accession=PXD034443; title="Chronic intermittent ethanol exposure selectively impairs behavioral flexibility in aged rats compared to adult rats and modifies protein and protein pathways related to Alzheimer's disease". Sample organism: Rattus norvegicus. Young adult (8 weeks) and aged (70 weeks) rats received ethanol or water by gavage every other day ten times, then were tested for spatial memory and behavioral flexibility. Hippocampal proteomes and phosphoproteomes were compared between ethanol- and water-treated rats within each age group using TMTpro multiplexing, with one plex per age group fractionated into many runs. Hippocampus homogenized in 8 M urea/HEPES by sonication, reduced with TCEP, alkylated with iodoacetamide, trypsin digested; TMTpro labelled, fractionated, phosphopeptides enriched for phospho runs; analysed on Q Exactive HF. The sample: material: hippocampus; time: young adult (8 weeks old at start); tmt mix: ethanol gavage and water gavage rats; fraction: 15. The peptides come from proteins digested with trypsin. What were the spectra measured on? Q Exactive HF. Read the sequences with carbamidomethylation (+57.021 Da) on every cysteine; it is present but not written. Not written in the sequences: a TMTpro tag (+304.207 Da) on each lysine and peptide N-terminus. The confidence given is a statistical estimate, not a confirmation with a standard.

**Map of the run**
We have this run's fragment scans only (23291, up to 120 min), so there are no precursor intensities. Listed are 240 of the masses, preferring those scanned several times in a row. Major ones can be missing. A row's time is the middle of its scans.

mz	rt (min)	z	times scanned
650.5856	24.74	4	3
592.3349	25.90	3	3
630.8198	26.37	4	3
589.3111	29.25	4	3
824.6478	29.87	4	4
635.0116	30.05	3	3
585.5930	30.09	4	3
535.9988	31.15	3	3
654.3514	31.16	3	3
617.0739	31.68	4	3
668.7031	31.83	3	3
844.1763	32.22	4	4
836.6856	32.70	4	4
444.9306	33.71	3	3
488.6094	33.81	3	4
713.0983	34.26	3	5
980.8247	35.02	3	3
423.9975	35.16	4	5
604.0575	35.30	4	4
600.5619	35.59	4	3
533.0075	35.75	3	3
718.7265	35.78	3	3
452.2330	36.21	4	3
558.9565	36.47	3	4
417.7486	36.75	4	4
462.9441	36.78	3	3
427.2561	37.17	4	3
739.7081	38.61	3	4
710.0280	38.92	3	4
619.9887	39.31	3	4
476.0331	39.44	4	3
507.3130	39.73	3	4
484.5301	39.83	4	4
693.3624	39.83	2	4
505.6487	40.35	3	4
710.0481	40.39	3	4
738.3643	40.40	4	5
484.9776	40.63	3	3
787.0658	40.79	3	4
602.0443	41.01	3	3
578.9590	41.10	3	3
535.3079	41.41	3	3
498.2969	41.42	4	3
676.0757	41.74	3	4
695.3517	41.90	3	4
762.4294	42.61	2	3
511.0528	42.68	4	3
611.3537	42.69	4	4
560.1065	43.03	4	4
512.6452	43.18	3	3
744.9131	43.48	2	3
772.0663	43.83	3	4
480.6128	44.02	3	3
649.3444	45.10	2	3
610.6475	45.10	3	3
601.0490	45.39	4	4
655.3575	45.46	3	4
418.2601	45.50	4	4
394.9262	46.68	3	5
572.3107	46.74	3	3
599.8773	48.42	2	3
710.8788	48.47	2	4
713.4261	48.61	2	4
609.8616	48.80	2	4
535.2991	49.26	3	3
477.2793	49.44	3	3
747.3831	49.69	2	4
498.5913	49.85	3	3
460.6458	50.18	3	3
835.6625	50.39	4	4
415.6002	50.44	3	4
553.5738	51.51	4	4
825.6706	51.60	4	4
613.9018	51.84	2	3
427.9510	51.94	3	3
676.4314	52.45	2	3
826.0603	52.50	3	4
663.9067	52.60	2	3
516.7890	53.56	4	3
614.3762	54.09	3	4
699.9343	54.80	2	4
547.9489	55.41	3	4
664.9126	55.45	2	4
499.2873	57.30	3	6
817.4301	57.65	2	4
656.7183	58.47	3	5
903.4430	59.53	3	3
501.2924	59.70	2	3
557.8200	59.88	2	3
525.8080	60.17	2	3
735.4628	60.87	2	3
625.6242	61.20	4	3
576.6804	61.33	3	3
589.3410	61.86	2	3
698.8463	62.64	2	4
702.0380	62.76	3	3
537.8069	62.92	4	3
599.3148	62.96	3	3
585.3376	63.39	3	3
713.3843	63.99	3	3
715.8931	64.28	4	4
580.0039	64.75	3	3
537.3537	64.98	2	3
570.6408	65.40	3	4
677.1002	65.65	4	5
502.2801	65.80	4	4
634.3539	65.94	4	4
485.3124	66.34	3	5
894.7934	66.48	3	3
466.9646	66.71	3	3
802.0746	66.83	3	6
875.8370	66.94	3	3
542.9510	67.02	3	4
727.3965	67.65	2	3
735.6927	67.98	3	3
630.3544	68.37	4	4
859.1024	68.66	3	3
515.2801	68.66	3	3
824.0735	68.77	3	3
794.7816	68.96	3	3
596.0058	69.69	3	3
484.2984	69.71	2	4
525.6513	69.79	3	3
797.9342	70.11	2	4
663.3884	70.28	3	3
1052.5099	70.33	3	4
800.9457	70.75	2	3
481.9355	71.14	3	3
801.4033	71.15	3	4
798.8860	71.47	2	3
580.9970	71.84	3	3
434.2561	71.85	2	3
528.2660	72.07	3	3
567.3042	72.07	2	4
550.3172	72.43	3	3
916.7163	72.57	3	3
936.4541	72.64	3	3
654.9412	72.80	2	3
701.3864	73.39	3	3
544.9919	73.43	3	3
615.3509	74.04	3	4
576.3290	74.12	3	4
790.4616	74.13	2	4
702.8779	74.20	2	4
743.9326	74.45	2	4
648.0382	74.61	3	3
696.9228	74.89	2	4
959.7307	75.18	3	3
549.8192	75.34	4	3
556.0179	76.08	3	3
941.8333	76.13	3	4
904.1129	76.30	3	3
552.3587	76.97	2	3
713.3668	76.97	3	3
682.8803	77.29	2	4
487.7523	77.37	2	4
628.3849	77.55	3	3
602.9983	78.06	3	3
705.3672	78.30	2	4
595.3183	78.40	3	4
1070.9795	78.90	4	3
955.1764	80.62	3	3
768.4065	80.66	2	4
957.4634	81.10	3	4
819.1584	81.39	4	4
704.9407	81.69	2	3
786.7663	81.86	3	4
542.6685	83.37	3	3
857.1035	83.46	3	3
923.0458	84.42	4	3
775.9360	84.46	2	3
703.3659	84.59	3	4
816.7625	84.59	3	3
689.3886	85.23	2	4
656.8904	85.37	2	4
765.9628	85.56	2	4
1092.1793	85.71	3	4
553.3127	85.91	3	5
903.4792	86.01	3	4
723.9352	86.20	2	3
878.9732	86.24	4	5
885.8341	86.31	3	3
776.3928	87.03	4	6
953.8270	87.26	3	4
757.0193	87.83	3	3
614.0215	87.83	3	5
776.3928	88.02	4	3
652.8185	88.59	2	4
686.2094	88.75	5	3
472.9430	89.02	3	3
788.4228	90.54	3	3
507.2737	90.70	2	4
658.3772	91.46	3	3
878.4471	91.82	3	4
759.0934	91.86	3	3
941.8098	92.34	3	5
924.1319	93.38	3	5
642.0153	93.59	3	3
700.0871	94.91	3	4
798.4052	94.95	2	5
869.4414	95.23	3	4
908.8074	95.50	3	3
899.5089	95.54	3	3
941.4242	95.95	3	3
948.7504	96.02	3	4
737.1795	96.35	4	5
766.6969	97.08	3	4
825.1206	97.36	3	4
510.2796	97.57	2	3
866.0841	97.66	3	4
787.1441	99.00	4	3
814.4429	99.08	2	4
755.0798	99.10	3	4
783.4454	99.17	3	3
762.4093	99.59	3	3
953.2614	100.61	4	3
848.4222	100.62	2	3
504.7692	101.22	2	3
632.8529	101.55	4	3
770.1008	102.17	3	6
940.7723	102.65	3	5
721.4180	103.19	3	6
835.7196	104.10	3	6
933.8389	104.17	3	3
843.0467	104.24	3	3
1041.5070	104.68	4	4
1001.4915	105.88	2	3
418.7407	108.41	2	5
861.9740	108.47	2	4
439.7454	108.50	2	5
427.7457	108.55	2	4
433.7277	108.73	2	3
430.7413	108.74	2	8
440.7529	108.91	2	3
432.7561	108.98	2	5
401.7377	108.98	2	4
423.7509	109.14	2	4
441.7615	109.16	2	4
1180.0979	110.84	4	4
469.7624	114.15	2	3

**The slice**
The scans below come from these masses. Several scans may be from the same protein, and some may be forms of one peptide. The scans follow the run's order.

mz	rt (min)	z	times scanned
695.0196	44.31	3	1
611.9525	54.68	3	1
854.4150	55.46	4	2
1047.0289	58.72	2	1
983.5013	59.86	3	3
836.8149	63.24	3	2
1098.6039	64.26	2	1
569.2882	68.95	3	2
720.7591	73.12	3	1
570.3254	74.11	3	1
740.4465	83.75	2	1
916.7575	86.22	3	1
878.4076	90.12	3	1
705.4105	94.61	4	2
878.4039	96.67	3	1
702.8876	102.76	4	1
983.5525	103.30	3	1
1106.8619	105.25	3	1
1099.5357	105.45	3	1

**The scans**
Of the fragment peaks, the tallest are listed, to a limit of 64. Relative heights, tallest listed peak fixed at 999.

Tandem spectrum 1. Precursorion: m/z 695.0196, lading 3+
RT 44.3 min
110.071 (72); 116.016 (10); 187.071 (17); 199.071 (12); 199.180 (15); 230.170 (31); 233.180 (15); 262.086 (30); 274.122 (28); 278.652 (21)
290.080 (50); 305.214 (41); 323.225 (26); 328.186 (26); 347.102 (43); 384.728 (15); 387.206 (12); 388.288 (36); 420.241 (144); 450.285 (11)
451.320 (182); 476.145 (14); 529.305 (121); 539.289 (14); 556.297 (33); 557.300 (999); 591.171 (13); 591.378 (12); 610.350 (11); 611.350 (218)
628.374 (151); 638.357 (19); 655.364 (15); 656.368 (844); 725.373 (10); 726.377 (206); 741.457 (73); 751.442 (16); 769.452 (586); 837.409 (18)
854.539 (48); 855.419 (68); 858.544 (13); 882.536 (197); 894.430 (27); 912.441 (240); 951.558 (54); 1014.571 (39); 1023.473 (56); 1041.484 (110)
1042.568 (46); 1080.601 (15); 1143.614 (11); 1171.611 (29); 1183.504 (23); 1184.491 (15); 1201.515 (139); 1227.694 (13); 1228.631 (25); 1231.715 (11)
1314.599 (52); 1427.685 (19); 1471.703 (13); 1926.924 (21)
Matches:
#1 DHVLLCEGEDCK (confidence 0.99)
Protein: Jupiter microtubule associated homolog 2 (Jpt2, Q5BK20)
Ion assignments: y(1) at 451.320, y(2) at 611.350, y(3) at 726.377, y(4) at 855.419, y(5) at 912.441, y(6) at 1041.484, y(7) at 1201.515, y(8) at 1314.599, y(9) at 1427.685, b(1) at 420.241, b(2) at 557.300, b(3) at 656.368, b(4) at 769.452, b(5) at 882.536, b(6) at 1042.568, b(7) at 1171.611, b(8) at 1228.631, y(4)-H2O at 837.409, y(5)-H2O at 894.430, y(6)-H2O at 1023.473, y(7)-H2O at 1183.504, y(7)-NH3 at 1184.491, b(2)-H2O at 539.289, b(3)-H2O at 638.357, b(4)-H2O at 751.442, a(2) at 529.305, a(3) at 628.374, a(4) at 741.457, a(5) at 854.539, a(6) at 1014.571, a(7) at 1143.614, int. EG at 187.071, int. CE-CO at 262.086, int. LC at 274.122, int. CE at 290.080, int. CEG at 347.102, int. LLC at 387.206, int. CEGE at 476.145, imm(H) at 110.071, whole tag at 305.214

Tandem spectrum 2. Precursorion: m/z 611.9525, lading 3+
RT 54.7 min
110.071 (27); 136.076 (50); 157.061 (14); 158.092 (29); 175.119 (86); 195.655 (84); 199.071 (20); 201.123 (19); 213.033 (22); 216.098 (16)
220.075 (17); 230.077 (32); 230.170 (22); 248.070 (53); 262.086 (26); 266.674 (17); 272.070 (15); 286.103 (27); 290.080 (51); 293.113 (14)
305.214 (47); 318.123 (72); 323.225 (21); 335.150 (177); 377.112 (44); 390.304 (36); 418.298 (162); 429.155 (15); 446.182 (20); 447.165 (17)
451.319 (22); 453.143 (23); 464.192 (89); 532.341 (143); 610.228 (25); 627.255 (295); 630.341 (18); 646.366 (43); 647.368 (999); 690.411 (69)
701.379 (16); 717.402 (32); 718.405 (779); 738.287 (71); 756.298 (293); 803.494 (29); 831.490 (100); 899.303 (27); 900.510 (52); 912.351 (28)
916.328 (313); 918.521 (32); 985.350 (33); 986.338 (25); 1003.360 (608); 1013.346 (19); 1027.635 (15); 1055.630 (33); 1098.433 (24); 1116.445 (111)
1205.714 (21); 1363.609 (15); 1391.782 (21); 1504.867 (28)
Matches:
#1 INDALSCEYECR (confidence 0.99)
Protein: Family with sequence similarity 98, member B (Fam98b, D4AE02)
Ion assignments: y(1) at 175.119, y(2) at 335.150, y(3) at 464.192, y(4) at 627.255, y(5) at 756.298, y(6) at 916.328, y(7) at 1003.360, y(8) at 1116.445, b(1) at 418.298, b(2) at 532.341, b(3) at 647.368, b(4) at 718.405, b(5) at 831.490, b(6) at 918.521, y(1)-NH3 at 158.092, y(2)-NH3 at 318.123, y(3)-H2O at 446.182, y(3)-NH3 at 447.165, y(4)-NH3 at 610.228, y(5)-H2O at 738.287, y(6)-NH3 at 899.303, y(7)-H2O at 985.350, y(7)-NH3 at 986.338, y(8)-H2O at 1098.433, b(3)-NH3 at 630.341, b(4)-NH3 at 701.379, b(6)-H2O at 900.510, a(1) at 390.304, a(4) at 690.411, a(5) at 803.494, int. LS at 201.123, int. SC-CO at 220.075, int. ND at 230.077, int. SC at 248.070, int. CE-CO at 262.086, int. CE-H2O at 272.070, int. CE at 290.080, int. EY at 293.113, int. SCE at 377.112, int. CEY at 453.143, imm(Y) at 136.076, whole tag at 305.214

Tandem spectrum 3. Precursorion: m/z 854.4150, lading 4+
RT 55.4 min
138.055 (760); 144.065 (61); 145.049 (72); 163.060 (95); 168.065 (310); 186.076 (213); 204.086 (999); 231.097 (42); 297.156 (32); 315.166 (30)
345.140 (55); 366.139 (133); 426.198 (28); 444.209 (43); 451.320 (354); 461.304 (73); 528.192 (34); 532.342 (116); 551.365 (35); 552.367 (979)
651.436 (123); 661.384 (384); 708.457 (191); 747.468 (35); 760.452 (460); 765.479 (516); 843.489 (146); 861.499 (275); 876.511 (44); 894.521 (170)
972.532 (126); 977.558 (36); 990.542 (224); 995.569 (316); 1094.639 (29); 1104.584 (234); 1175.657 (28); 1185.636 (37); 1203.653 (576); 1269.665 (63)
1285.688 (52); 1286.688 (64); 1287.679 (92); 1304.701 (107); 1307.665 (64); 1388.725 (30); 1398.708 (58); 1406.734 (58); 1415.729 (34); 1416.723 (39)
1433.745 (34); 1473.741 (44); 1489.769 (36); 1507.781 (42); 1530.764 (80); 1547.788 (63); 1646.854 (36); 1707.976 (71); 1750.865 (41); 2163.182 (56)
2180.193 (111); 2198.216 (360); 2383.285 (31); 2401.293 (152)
Matches:
#1 GVAEVTEN(+1216.42)VTEGGVTK (confidence 0.90)
Protein: P2X purinoceptor 7 (P2rx7, Q64663)
Ion assignments: y(1) at 451.320, y(2) at 552.367, y(3) at 651.436, y(4) at 708.457, y(5) at 765.479, y(6) at 894.521, y(7) at 995.569, y(8) at 1094.639, b(2) at 461.304, b(3) at 532.342, b(4) at 661.384, b(5) at 760.452, b(6) at 861.499, b(7) at 990.542, b(8) at 1104.584, b(9) at 1203.653, b(10) at 1304.701, b(11) at 1433.745, b(13) at 1547.788, b(14) at 1646.854, y(5)-H2O at 747.468, y(6)-H2O at 876.511, y(7)-H2O at 977.558, b(6)-H2O at 843.489, b(7)-H2O at 972.532, b(9)-H2O at 1185.636, b(10)-H2O at 1286.688, b(10)-NH3 at 1287.679, b(11)-H2O at 1415.729, b(11)-NH3 at 1416.723, b(12)-NH3 at 1473.741, b(13)-NH3 at 1530.764, a(9) at 1175.657, HexNAc fragment at 138.055, HexNAc fragment at 144.065, HexNAc-2H2O at 168.065, HexNAc-H2O at 186.076, HexNAc at 204.086, HexHexNAc at 366.139, Hex2HexNAc at 528.192, Y0 at 2198.216, Y1 at 2401.293, int. TE at 231.097, int. NVT-H2O at 297.156, int. NVT at 315.166, int. TEN at 345.140, int. VTEN at 444.209

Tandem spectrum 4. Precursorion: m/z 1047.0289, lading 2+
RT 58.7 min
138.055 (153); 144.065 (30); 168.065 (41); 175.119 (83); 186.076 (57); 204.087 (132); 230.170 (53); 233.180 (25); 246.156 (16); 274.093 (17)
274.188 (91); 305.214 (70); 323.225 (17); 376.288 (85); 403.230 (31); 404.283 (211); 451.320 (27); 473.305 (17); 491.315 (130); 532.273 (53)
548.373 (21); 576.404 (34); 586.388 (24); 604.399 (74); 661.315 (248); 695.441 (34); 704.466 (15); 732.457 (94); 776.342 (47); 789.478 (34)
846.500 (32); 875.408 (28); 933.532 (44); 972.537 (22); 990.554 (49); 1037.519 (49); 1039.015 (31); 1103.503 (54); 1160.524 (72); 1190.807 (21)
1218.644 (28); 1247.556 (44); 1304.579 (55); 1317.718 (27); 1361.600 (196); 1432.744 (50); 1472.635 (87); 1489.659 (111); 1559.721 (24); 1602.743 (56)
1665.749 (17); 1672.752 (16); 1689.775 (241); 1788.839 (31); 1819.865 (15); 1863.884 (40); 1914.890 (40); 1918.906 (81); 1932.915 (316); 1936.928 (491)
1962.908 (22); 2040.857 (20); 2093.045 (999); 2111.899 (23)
Matches:
#1 VSIQGGSGPMVDEEEVR (confidence 0.99)
Protein: diacylglycerol O-acyltransferase (rCG_59622, A6HSA4)
Ion assignments: y(1) at 175.119, y(2) at 274.188, y(3) at 403.230, y(4) at 532.273, y(5) at 661.315, y(6) at 776.342, y(7) at 875.408, y(9) at 1103.503, y(10) at 1160.524, y(11) at 1247.556, y(12) at 1304.579, y(13) at 1361.600, y(14) at 1489.659, y(15) at 1602.743, y(16) at 1689.775, b(1) at 404.283, b(2) at 491.315, b(3) at 604.399, b(4) at 732.457, b(5) at 789.478, b(6) at 846.500, b(7) at 933.532, b(8) at 990.554, b(10) at 1218.644, b(11) at 1317.718, b(12) at 1432.744, b(15) at 1819.865, y(14)-NH3 at 1472.635, y(16)-NH3 at 1672.752, b(2)-H2O at 473.305, b(3)-H2O at 586.388, b(8)-H2O at 972.537, a(1) at 376.288, a(3) at 576.404, a(4) at 704.466, precursor at 2093.045, whole tag at 305.214

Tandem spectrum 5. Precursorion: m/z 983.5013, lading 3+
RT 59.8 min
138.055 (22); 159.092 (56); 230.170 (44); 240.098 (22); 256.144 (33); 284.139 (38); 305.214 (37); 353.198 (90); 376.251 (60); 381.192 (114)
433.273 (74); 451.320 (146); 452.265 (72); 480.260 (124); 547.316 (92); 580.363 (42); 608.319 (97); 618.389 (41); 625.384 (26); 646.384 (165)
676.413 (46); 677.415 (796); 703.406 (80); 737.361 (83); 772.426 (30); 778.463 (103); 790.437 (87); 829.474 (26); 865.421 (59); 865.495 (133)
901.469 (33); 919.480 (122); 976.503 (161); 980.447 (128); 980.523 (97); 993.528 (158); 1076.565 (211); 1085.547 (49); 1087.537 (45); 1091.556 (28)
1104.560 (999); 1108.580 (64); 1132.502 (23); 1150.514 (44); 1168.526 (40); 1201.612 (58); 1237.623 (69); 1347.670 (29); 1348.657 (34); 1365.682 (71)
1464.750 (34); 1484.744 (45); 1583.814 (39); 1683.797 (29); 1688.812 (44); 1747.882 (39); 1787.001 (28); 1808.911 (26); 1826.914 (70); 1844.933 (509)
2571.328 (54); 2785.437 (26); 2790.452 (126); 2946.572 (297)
Matches:
#1 QNVGSEGQPPWVQEQDSTPEK (confidence 0.99)
Protein: Fractalkine (Cx3cl1, O55145)
Ion assignments: y(1) at 451.320, y(2) at 580.363, y(3) at 677.415, y(4) at 778.463, y(5) at 865.495, y(6) at 980.523, y(7) at 1108.580, y(8) at 1237.623, y(9) at 1365.682, y(10) at 1464.750, y(12) at 1747.882, y(13) at 1844.933, b(1) at 433.273, b(2) at 547.316, b(3) at 646.384, b(4) at 703.406, b(5) at 790.437, b(6) at 919.480, b(7) at 976.503, b(8) at 1104.560, b(9) at 1201.612, b(11) at 1484.744, b(12) at 1583.814, y(7)-NH3 at 1091.556, y(9)-H2O at 1347.670, y(9)-NH3 at 1348.657, y(13)-H2O at 1826.914, b(5)-H2O at 772.426, b(6)-H2O at 901.469, b(8)-NH3 at 1087.537, a(3) at 618.389, a(8) at 1076.565, int. PW-CO at 256.144, int. PW at 284.139, int. PPW at 381.192, int. PPWV at 480.260, int. PPWVQ at 608.319, int. PPWVQE at 737.361, imm(W) at 159.092, whole tag at 305.214

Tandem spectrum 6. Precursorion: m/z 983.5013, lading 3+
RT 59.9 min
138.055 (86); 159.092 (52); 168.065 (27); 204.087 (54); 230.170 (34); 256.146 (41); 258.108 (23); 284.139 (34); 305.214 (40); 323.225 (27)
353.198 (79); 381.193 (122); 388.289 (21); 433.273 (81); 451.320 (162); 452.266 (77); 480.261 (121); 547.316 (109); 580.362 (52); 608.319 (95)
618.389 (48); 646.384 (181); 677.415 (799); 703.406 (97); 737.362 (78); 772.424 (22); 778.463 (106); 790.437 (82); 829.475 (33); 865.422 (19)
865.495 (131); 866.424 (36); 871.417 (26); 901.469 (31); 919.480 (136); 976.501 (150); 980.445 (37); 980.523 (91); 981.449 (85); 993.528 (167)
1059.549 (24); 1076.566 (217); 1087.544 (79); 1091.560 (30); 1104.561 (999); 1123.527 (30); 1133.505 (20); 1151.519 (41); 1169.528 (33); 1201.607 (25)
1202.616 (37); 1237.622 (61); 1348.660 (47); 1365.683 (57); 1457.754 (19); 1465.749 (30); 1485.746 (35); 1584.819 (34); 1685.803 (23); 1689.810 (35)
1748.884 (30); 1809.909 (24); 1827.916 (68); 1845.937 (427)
Same precursor as scan 5 and at about the same time. Recurring here: that scan's y(1), y(2), y(3), y(4), y(5), y(6), y(8) and y(9).
Matches:
#1 QNVGSEGQPPWVQEQDSTPEK (confidence 0.99)
Protein: Fractalkine (Cx3cl1, O55145)
Ion assignments: y(1) at 451.320, y(2) at 580.362, y(3) at 677.415, y(4) at 778.463, y(5) at 865.495, y(6) at 980.523, y(8) at 1237.622, y(9) at 1365.683, b(1) at 433.273, b(2) at 547.316, b(3) at 646.384, b(4) at 703.406, b(5) at 790.437, b(6) at 919.480, b(7) at 976.501, b(8) at 1104.561, b(9) at 1201.607, y(7)-NH3 at 1091.560, y(9)-NH3 at 1348.660, y(13)-NH3 at 1827.916, b(5)-H2O at 772.424, b(6)-H2O at 901.469, a(3) at 618.389, a(8) at 1076.566, int. PW-CO at 256.146, int. QE at 258.108, int. PW at 284.139, int. PPW at 381.193, int. PPWV at 480.261, int. PPWVQ at 608.319, int. PPWVQE at 737.362, imm(W) at 159.092, whole tag at 305.214, b(9) 13C at 1202.616

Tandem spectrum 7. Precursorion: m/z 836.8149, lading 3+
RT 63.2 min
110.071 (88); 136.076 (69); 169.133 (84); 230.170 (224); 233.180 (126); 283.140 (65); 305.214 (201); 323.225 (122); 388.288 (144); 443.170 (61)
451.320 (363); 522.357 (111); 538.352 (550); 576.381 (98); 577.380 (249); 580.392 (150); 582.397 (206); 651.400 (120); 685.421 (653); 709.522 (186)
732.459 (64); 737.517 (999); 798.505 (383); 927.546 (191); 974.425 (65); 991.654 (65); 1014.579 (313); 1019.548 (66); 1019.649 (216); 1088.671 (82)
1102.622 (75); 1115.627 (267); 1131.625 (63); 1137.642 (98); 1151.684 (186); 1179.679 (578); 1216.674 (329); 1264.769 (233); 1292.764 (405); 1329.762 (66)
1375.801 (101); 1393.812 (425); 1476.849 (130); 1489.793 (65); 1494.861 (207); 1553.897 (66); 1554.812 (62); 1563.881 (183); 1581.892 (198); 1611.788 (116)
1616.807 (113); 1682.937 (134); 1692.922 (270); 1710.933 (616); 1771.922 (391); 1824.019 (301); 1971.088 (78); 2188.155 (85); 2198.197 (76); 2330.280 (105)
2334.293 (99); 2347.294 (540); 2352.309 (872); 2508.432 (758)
Matches:
#1 KPGQCITTSELFSK (confidence 0.99)
Protein: P2X purinoceptor 7 (P2rx7, Q64663)
Ion assignments: y(1) at 451.320, y(2) at 538.352, y(3) at 685.421, y(4) at 798.505, y(5) at 927.546, y(6) at 1014.579, y(7) at 1115.627, y(8) at 1216.674, y(9) at 1329.762, y(10) at 1489.793, y(13) at 1771.922, b(1) at 737.517, b(4) at 1019.649, b(5) at 1179.679, b(6) at 1292.764, b(7) at 1393.812, b(8) at 1494.861, b(9) at 1581.892, b(10) at 1710.933, b(11) at 1824.019, b(12) at 1971.088, b(7)-H2O at 1375.801, b(8)-H2O at 1476.849, b(9)-H2O at 1563.881, b(10)-H2O at 1692.922, a(1) at 709.522, a(4) at 991.654, a(5) at 1151.684, a(6) at 1264.769, a(9) at 1553.897, a(10) at 1682.937, precursor at 2508.432, int. PGQ at 283.140, int. PGQC at 443.170, whole tag at 305.214

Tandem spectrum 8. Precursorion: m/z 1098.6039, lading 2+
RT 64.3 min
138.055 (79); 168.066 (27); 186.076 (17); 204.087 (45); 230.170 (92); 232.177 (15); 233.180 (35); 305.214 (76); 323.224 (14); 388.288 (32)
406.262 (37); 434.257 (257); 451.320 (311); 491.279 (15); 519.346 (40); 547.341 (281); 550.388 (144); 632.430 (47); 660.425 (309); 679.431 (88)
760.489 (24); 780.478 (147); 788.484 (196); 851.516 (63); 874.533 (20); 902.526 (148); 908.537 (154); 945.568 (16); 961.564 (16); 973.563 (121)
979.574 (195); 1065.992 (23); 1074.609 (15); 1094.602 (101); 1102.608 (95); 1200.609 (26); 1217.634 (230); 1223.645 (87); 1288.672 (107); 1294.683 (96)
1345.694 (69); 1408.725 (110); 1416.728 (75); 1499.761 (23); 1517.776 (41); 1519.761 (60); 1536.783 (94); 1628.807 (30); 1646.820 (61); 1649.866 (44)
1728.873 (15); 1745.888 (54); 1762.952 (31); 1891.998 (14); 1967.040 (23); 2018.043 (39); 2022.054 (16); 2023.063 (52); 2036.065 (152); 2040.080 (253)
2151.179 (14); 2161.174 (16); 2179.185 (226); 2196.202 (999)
Matches:
#1 ELIQNAEDAGATEVK (confidence 0.99)
Protein: Sacsin (Sacs, D4A1D3)
Ion assignments: y(1) at 451.320, y(2) at 550.388, y(3) at 679.431, y(4) at 780.478, y(5) at 851.516, y(6) at 908.537, y(7) at 979.574, y(8) at 1094.602, y(9) at 1223.645, y(10) at 1294.683, y(11) at 1408.725, y(12) at 1536.783, y(13) at 1649.866, y(14) at 1762.952, b(1) at 434.257, b(2) at 547.341, b(3) at 660.425, b(4) at 788.484, b(5) at 902.526, b(6) at 973.563, b(7) at 1102.608, b(8) at 1217.634, b(9) at 1288.672, b(10) at 1345.694, b(11) at 1416.728, b(12) at 1517.776, b(13) at 1646.820, b(14) at 1745.888, y(7)-H2O at 961.564, y(12)-NH3 at 1519.761, b(8)-NH3 at 1200.609, b(12)-H2O at 1499.761, b(13)-H2O at 1628.807, b(14)-NH3 at 1728.873, a(1) at 406.262, a(2) at 519.346, a(3) at 632.430, a(4) at 760.489, a(5) at 874.533, a(6) at 945.568, a(7) at 1074.609, precursor at 2196.202, whole tag at 305.214

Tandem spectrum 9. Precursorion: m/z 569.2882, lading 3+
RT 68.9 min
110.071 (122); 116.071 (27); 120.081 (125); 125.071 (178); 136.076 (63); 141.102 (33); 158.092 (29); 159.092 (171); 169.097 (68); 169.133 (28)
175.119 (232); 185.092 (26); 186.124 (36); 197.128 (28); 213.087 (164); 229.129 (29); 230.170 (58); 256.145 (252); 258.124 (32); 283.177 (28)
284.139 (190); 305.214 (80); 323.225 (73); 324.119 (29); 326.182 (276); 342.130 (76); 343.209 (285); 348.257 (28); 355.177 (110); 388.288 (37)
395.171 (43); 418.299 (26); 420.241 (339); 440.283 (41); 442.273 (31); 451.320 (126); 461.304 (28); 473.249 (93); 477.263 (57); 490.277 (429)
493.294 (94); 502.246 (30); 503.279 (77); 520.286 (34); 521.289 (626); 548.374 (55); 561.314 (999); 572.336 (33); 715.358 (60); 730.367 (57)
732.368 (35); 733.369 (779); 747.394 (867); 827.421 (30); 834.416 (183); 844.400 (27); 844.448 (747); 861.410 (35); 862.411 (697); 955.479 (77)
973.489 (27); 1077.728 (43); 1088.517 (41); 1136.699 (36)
Matches:
#1 DTPDEPWAFPAR (confidence 0.99)
Protein: Staphylococcal nuclease domain-containing protein 1 (Snd1, Q66X93)
Ion assignments: y(1) at 175.119, y(3) at 343.209, y(4) at 490.277, y(5) at 561.314, y(6) at 747.394, y(7) at 844.448, y(8) at 973.489, y(9) at 1088.517, b(1) at 420.241, b(2) at 521.289, b(4) at 733.369, b(5) at 862.411, y(1)-NH3 at 158.092, y(2)-NH3 at 229.129, y(3)-NH3 at 326.182, y(4)-NH3 at 473.249, y(6)-NH3 at 730.367, y(7)-NH3 at 827.421, y(8)-H2O at 955.479, b(2)-H2O at 503.279, b(4)-H2O at 715.358, b(5)-H2O at 844.400, a(2) at 493.294, a(5) at 834.416, int. PA-CO at 141.102, int. PA at 169.097, int. PD-CO at 185.092, int. PD at 213.087, int. PW-CO at 256.145, int. WA at 258.124, int. PW at 284.139, int. PDE-H2O at 324.119, int. PDE at 342.130, int. PWA at 355.177, int. PWAF at 502.246, imm(F) at 120.081, imm(W) at 159.092, whole tag at 305.214

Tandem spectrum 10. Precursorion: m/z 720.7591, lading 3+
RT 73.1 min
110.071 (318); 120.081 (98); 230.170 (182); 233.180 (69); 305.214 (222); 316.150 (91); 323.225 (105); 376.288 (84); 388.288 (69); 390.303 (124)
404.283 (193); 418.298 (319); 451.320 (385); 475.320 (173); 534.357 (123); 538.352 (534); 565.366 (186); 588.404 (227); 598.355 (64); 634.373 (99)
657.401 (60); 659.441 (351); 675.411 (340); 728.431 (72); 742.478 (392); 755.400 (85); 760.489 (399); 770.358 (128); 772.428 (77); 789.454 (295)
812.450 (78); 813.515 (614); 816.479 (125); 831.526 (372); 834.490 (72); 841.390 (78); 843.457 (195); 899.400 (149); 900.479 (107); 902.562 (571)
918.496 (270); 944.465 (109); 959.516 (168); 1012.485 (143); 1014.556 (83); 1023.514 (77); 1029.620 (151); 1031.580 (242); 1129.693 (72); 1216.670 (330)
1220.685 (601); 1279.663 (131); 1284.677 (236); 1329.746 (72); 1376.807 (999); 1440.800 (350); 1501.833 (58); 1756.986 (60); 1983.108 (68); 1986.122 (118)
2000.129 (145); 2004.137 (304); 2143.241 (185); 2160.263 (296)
Matches:
#1 VALATAAQVLENHSK (confidence 0.99)
Protein: TBC domain-containing protein (Tbc1d22b, A6JJV3)
Ion assignments: y(1) at 451.320, y(2) at 538.352, y(3) at 675.411, y(4) at 789.454, y(5) at 918.496, y(6) at 1031.580, y(9) at 1329.746, y(11) at 1501.833, y(14) at 1756.986, b(1) at 404.283, b(2) at 475.320, b(3) at 588.404, b(4) at 659.441, b(5) at 760.489, b(6) at 831.526, b(7) at 902.562, b(9) at 1129.693, y(3)-H2O at 657.401, y(4)-NH3 at 772.428, y(5)-H2O at 900.479, y(6)-NH3 at 1014.556, b(5)-H2O at 742.478, b(6)-H2O at 813.515, a(1) at 376.288, precursor at 2160.263, imm(H) at 110.071, whole tag at 305.214

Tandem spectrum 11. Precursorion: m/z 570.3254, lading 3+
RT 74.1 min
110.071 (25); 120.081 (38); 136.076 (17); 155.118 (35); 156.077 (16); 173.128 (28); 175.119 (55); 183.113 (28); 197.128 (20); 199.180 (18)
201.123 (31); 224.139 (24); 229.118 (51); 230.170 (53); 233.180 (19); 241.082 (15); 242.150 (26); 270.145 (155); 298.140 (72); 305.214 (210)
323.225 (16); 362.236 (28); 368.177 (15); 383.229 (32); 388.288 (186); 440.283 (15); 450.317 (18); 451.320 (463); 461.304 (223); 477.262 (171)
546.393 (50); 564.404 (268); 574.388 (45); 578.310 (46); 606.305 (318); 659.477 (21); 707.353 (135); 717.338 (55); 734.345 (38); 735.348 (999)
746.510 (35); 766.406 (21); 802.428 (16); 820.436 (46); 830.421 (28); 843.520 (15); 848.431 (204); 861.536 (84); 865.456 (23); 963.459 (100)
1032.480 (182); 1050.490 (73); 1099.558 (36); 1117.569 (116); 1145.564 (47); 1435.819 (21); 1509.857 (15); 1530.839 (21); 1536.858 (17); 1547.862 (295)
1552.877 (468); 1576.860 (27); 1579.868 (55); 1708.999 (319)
Matches: unassigned

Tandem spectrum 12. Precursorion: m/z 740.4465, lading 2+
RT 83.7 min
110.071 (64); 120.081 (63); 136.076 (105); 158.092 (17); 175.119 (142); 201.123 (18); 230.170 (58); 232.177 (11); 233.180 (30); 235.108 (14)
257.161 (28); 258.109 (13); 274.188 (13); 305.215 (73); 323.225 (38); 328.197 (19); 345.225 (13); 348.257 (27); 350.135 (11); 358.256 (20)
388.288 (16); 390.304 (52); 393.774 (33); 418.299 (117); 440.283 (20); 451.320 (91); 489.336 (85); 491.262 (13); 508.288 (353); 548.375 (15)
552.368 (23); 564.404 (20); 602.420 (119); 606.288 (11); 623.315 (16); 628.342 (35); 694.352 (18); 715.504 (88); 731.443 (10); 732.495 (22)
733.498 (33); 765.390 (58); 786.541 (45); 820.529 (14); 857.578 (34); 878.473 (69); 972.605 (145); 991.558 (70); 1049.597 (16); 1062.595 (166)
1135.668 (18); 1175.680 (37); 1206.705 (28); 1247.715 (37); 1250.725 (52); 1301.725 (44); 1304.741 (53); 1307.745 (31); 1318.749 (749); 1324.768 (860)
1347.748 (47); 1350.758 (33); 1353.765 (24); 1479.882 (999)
Matches:
#1 LALIAADYAVR (confidence 0.99)
Protein: Sacsin (Sacs, D4A1D3)
Ion assignments: y(1) at 175.119, y(2) at 274.188, y(3) at 345.225, y(4) at 508.288, y(5) at 623.315, y(6) at 694.352, y(7) at 765.390, y(8) at 878.473, y(9) at 991.558, y(10) at 1062.595, b(1) at 418.299, b(2) at 489.336, b(3) at 602.420, b(4) at 715.504, b(5) at 786.541, b(6) at 857.578, b(7) at 972.605, b(8) at 1135.668, b(9) at 1206.705, y(1)-NH3 at 158.092, y(2)-NH3 at 257.161, y(3)-NH3 at 328.197, y(4)-NH3 at 491.262, y(5)-NH3 at 606.288, a(1) at 390.304, precursor-H2O²⁺ at 731.443, precursor at 1479.882, int. AAD at 258.109, int. ADY at 350.135, imm(Y) at 136.076, whole tag at 305.215

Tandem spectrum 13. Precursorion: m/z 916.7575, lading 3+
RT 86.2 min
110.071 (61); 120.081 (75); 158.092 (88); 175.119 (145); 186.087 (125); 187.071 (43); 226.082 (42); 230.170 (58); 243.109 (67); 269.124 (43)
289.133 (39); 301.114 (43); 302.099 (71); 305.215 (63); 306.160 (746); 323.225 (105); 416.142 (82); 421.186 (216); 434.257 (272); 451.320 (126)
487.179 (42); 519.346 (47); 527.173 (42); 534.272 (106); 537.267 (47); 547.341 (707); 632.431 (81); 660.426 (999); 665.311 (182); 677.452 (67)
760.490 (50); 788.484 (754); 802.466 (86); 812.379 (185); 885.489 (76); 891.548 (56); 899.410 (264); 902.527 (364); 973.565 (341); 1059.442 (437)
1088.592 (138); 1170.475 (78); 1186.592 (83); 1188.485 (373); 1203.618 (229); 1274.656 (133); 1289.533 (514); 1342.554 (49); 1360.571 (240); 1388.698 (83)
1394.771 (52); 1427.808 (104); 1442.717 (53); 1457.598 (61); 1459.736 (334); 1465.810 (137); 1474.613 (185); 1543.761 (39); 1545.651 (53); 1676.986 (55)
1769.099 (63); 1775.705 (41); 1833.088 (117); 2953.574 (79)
Matches:
#1 ELLQNADDANATECSFMIDMR (confidence 0.99)
Protein: Sacsin (Sacs, D4A1D3)
Ion assignments: y(1) at 175.119, y(2) at 306.160, y(3) at 421.186, y(4) at 534.272, y(5) at 665.311, y(6) at 812.379, y(7) at 899.410, y(8) at 1059.442, y(9) at 1188.485, y(10) at 1289.533, y(11) at 1360.571, y(12) at 1474.613, y(13) at 1545.651, y(15) at 1775.705, b(1) at 434.257, b(2) at 547.341, b(3) at 660.426, b(4) at 788.484, b(5) at 902.527, b(6) at 973.565, b(7) at 1088.592, b(8) at 1203.618, b(9) at 1274.656, b(10) at 1388.698, b(11) at 1459.736, y(1)-NH3 at 158.092, y(2)-NH3 at 289.133, y(9)-H2O at 1170.475, y(11)-H2O at 1342.554, y(12)-NH3 at 1457.598, b(8)-NH3 at 1186.592, b(11)-NH3 at 1442.717, b(12)-NH3 at 1543.761, a(2) at 519.346, a(3) at 632.431, a(4) at 760.490, int. NA at 186.087, int. AD at 187.071, int. QN at 243.109, int. NAD at 301.114, int. ADD at 302.099, int. NADD at 416.142, imm(F) at 120.081, whole tag at 305.215

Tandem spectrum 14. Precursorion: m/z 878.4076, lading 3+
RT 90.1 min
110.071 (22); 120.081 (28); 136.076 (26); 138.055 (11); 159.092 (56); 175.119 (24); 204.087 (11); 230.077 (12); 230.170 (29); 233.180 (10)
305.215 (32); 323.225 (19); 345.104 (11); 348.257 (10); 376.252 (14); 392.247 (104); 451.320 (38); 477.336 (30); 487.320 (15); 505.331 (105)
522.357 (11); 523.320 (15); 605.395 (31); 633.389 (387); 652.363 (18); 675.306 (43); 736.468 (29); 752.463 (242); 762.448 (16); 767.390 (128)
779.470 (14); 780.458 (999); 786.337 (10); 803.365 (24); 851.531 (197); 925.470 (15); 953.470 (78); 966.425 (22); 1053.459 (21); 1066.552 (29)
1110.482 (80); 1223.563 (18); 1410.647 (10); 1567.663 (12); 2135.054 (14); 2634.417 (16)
Matches:
#1 AFEDWLNDDLGSYQGAQEN(+0.98)R (confidence 0.80)
#2 AFEDWLNDDLGSYQGAQ(+0.98)ENR (confidence 0.10)
Same sequence; the site is what is uncertain.
Protein: ADP-ribosylation factor GTPase-activating protein 1 (Arfgap1, Q62848)
Ion assignments under the best match: y(1) at 175.119, y(6) at 675.306, y(7) at 803.365, y(8) at 966.425, y(9) at 1053.459, y(10) at 1110.482, y(11) at 1223.563, y(14) at 1567.663, b(1) at 376.252, b(2) at 523.320, b(3) at 652.363, b(4) at 767.390, b(5) at 953.470, b(6) at 1066.552, b(9) at 1410.647, y(7)-NH3 at 786.337, a(1) at 348.257, a(5) at 925.470, int. NDD at 345.104, imm(F) at 120.081, imm(Y) at 136.076, imm(W) at 159.092, whole tag at 305.215

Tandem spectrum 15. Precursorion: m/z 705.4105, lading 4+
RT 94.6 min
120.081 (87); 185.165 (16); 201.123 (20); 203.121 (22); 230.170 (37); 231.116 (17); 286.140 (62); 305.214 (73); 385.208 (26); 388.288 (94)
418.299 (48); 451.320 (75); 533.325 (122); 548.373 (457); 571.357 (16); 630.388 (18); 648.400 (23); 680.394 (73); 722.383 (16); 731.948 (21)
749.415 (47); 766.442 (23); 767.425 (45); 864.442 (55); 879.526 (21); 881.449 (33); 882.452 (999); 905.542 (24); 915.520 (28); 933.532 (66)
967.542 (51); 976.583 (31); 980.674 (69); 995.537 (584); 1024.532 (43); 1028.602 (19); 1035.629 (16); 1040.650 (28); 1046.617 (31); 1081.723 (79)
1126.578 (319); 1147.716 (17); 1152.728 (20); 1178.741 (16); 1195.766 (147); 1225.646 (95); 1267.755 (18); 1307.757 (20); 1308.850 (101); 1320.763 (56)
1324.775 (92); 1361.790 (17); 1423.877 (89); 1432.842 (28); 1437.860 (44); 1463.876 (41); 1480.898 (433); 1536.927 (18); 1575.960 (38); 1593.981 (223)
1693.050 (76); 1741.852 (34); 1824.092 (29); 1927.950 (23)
Matches:
#1 IDFSDIMVLGDINTKPK (confidence 0.99)
Protein: Solute carrier family 12 member 2 (Slc12a2, E9PTX9)
Ion assignments: y(1) at 451.320, y(2) at 548.373, y(3) at 980.674, y(4) at 1081.723, y(5) at 1195.766, y(6) at 1308.850, y(7) at 1423.877, y(8) at 1480.898, y(9) at 1593.981, y(10) at 1693.050, y(11) at 1824.092, b(1) at 418.299, b(2) at 533.325, b(3) at 680.394, b(4) at 767.425, b(5) at 882.452, b(6) at 995.537, b(7) at 1126.578, b(8) at 1225.646, y(5)-NH3 at 1178.741, y(8)-NH3 at 1463.876, y(8)-H2O²⁺ at 731.948, y(9)-H2O at 1575.960, b(4)-H2O at 749.415, b(5)-H2O at 864.442, a(6) at 967.542, int. MV-CO at 203.121, int. MV at 231.116, int. LGD at 286.140, int. VLGD at 385.208, int. NTK-H2O at 630.388, int. NTK at 648.400, imm(F) at 120.081, whole tag at 305.214

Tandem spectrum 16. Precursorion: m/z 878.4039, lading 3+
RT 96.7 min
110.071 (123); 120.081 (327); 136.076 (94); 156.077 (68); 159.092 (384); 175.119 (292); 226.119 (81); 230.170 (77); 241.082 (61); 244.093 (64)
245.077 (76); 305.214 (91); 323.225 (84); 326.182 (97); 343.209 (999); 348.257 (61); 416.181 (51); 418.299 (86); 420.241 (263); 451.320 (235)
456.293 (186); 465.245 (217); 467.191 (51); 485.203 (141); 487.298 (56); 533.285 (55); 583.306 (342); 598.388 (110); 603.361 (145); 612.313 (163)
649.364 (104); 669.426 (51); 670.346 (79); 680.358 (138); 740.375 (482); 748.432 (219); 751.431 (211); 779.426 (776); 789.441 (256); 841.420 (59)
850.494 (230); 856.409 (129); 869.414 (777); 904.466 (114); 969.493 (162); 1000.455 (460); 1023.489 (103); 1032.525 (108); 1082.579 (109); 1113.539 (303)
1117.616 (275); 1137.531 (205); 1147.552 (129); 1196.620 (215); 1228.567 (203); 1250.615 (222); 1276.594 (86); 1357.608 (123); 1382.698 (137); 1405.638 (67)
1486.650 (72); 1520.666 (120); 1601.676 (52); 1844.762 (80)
Matches:
#1 CFQEMLDEEDQDWFIPAR (confidence 0.99)
Protein: Poly(A) binding protein interacting protein 2B (Paip2b, A0ABK0LLW1)
Ion assignments: y(1) at 175.119, y(3) at 343.209, y(4) at 456.293, y(5) at 603.361, y(6) at 789.441, y(7) at 904.466, y(8) at 1032.525, y(9) at 1147.552, y(10) at 1276.594, y(11) at 1405.638, y(12) at 1520.666, b(1) at 465.245, b(2) at 612.313, b(3) at 740.375, b(4) at 869.414, b(5) at 1000.455, b(6) at 1113.539, b(7) at 1228.567, b(8) at 1357.608, b(9) at 1486.650, b(10) at 1601.676, b(12) at 1844.762, y(3)-NH3 at 326.182, a(4) at 841.420, int. DQ at 244.093, int. DE at 245.077, imm(F) at 120.081, imm(W) at 159.092, whole tag at 305.214

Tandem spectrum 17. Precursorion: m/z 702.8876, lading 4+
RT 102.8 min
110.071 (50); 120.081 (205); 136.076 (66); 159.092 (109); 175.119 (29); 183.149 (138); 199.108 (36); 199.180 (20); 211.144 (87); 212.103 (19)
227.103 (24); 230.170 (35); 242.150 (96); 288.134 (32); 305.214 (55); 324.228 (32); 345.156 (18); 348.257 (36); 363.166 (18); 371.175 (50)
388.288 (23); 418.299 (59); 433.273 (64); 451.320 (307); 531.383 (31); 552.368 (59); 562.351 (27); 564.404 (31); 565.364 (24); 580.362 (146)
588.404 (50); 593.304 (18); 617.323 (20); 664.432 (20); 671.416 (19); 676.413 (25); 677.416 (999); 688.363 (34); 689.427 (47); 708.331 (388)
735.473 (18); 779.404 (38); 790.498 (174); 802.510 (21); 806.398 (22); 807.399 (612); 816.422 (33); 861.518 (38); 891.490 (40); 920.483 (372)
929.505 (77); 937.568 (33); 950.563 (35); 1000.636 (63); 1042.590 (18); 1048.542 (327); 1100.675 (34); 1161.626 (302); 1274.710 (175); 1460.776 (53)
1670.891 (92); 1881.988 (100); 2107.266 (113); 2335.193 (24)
Matches:
#1 QCDVLQLLWTSCPILPEK (confidence 0.99)
Protein: Sacsin (Sacs, D4A1D3)
Ion assignments: y(1) at 451.320, y(2) at 580.362, y(3) at 677.416, y(4) at 790.498, y(6) at 1000.636, b(1) at 433.273, b(2) at 593.304, b(3) at 708.331, b(4) at 807.399, b(5) at 920.483, b(6) at 1048.542, b(7) at 1161.626, b(8) at 1274.710, b(9) at 1460.776, y(2)-H2O at 562.351, y(15)-NH3²⁺ at 1042.590, a(4) at 779.404, int. PI-CO at 183.149, int. PE-CO at 199.108, int. PI at 211.144, int. PE at 227.103, int. LQ at 242.150, int. WT at 288.134, int. PIL at 324.228, int. CPI at 371.175, imm(W) at 159.092, whole tag at 305.214

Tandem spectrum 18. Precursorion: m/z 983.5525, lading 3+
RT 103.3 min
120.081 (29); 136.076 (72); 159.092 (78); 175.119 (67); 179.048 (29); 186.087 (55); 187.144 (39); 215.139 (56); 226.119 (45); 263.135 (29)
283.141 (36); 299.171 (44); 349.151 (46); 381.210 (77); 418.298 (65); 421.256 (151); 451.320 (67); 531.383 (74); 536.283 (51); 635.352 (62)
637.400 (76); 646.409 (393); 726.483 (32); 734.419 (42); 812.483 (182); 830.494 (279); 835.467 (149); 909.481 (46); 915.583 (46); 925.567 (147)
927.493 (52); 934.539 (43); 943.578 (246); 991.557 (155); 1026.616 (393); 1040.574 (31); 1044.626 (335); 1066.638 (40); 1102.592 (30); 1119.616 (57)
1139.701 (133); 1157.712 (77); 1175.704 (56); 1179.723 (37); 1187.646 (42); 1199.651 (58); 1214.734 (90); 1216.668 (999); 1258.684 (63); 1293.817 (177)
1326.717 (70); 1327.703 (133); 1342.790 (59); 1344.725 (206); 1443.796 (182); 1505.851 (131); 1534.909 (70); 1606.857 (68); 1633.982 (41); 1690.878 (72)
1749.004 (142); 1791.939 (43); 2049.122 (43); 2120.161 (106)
Matches:
#1 LLDPSITLGQYVQPQGVTVVDFVR (confidence 0.99)
Protein: Elongation factor Ts, mitochondrial (Tsfm, Q9QYU2)
Ion assignments: y(1) at 175.119, y(3) at 421.256, y(4) at 536.283, y(5) at 635.352, y(6) at 734.419, y(7) at 835.467, y(8) at 934.539, y(9) at 991.557, y(10) at 1119.616, y(11) at 1216.668, y(12) at 1344.725, y(13) at 1443.796, y(14) at 1606.857, y(16) at 1791.939, b(1) at 418.298, b(2) at 531.383, b(3) at 646.409, b(5) at 830.494, b(6) at 943.578, b(7) at 1044.626, b(8) at 1157.712, b(9) at 1214.734, b(10) at 1342.790, b(11) at 1505.851, y(10)-NH3 at 1102.592, y(11)-NH3 at 1199.651, y(12)-H2O at 1326.717, y(12)-NH3 at 1327.703, b(5)-H2O at 812.483, b(6)-H2O at 925.567, b(7)-H2O at 1026.616, b(8)-H2O at 1139.701, a(6) at 915.583, int. GQ at 186.087, int. IT-CO at 187.144, int. IT at 215.139, int. QP at 226.119, int. PQG at 283.141, int. LGQ at 299.171, int. GQY at 349.151, imm(F) at 120.081, imm(Y) at 136.076

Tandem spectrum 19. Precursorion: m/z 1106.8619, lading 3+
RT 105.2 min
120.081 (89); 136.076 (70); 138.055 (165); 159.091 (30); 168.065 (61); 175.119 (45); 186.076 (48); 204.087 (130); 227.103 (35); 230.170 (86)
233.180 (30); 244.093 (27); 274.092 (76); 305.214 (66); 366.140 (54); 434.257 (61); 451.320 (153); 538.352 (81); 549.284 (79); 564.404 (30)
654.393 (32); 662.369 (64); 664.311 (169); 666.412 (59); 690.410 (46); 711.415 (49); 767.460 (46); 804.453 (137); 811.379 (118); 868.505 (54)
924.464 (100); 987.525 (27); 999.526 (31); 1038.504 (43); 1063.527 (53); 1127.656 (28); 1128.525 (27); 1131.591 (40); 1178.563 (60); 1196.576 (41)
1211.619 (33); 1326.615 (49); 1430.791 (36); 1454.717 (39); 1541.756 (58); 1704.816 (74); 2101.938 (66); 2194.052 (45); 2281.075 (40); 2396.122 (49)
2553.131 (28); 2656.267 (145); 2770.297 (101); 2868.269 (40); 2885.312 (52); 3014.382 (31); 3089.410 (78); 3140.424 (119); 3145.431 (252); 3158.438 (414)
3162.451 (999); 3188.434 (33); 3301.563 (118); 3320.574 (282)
Matches: no confident match

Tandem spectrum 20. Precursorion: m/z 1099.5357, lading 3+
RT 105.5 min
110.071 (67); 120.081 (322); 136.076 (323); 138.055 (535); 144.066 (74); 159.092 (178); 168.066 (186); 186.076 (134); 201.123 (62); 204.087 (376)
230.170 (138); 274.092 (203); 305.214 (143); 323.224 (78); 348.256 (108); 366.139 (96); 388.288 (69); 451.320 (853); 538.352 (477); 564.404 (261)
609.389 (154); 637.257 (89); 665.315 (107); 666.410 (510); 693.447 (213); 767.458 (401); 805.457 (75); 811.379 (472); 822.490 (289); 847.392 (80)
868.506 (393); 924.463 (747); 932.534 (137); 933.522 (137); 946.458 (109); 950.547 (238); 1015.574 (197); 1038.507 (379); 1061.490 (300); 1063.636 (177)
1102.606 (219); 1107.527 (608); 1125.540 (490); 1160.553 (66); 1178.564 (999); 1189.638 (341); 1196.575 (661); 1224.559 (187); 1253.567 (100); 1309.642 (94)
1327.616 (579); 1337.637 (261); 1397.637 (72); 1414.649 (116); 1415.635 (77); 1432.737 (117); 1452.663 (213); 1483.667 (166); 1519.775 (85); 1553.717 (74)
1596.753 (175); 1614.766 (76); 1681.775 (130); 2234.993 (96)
Matches:
#1 EDDFLNSAMSSLYSGWSSFTTGASK (confidence 0.99)
Protein: ADP-ribosylation factor GTPase-activating protein 1 (Arfgap1, Q62848)
Ion assignments: y(1) at 451.320, y(2) at 538.352, y(3) at 609.389, y(4) at 666.410, y(5) at 767.458, y(6) at 868.506, y(7) at 1015.574, y(8) at 1102.606, y(9) at 1189.638, y(11) at 1432.737, y(12) at 1519.775, b(4) at 811.379, b(5) at 924.463, b(6) at 1038.507, b(7) at 1125.540, b(8) at 1196.575, b(9) at 1327.616, b(10) at 1414.649, b(12) at 1614.766, b(7)-H2O at 1107.527, b(8)-H2O at 1178.564, b(11)-H2O at 1483.667, b(12)-H2O at 1596.753, int. SL at 201.123, imm(F) at 120.081, imm(Y) at 136.076, imm(W) at 159.092, whole tag at 305.214

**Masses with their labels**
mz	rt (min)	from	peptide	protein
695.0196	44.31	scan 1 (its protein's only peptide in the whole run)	DHVLLCEGEDCK	Jpt2 (rests on one peptide)
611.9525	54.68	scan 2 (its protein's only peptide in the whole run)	INDALSCEYECR	Fam98b (rests on one peptide)
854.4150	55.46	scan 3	GVAEVTEN(+1216.42)VTEGGVTK	P2rx7
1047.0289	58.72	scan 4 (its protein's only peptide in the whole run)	VSIQGGSGPMVDEEEVR	diacylglycerol O-acyltransferase (A6HSA4) (rests on one peptide)
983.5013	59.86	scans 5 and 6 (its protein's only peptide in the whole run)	QNVGSEGQPPWVQEQDSTPEK	Cx3cl1 (rests on one peptide)
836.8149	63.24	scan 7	KPGQCITTSELFSK	P2rx7
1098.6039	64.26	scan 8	ELIQNAEDAGATEVK	Sacs
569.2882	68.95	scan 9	DTPDEPWAFPAR	Snd1
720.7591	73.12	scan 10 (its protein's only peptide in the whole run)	VALATAAQVLENHSK	Tbc1d22b (rests on one peptide)
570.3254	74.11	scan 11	unlabelled	-
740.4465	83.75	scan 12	LALIAADYAVR	Sacs
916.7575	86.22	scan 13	ELLQNADDANATECSFMIDMR	Sacs
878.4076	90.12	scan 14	AFEDWLNDDLGSYQGAQEN(+0.98)R (site uncertain)	Arfgap1
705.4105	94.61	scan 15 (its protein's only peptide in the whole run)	IDFSDIMVLGDINTKPK	Slc12a2 (rests on one peptide)
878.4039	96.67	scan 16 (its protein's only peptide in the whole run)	CFQEMLDEEDQDWFIPAR	Paip2b (rests on one peptide)
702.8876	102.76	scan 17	QCDVLQLLWTSCPILPEK	Sacs
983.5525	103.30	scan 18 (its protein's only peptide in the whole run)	LLDPSITLGQYVQPQGVTVVDFVR	Tsfm (rests on one peptide)
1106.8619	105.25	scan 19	unlabelled	-
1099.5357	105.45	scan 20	EDDFLNSAMSSLYSGWSSFTTGASK	Arfgap1

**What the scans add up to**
- Scans 3 and 7: 2 peptides of P2X purinoceptor 7 (P2rx7, Q64663). These scans cover residues 67-82 and 502-515 of its 595 residues.
- Scans 8, 12, 13 and 17: 4 peptides of Sacsin (Sacs, D4A1D3). These scans cover residues 115-129, 1490-1510, 3703-3720 and 4494-4504 of its 4590 residues.
- Scans 14 and 20: 2 peptides of ADP-ribosylation factor GTPase-activating protein 1 (Arfgap1, Q62848). These scans cover residues 163-182 and 196-220 of its 415 residues.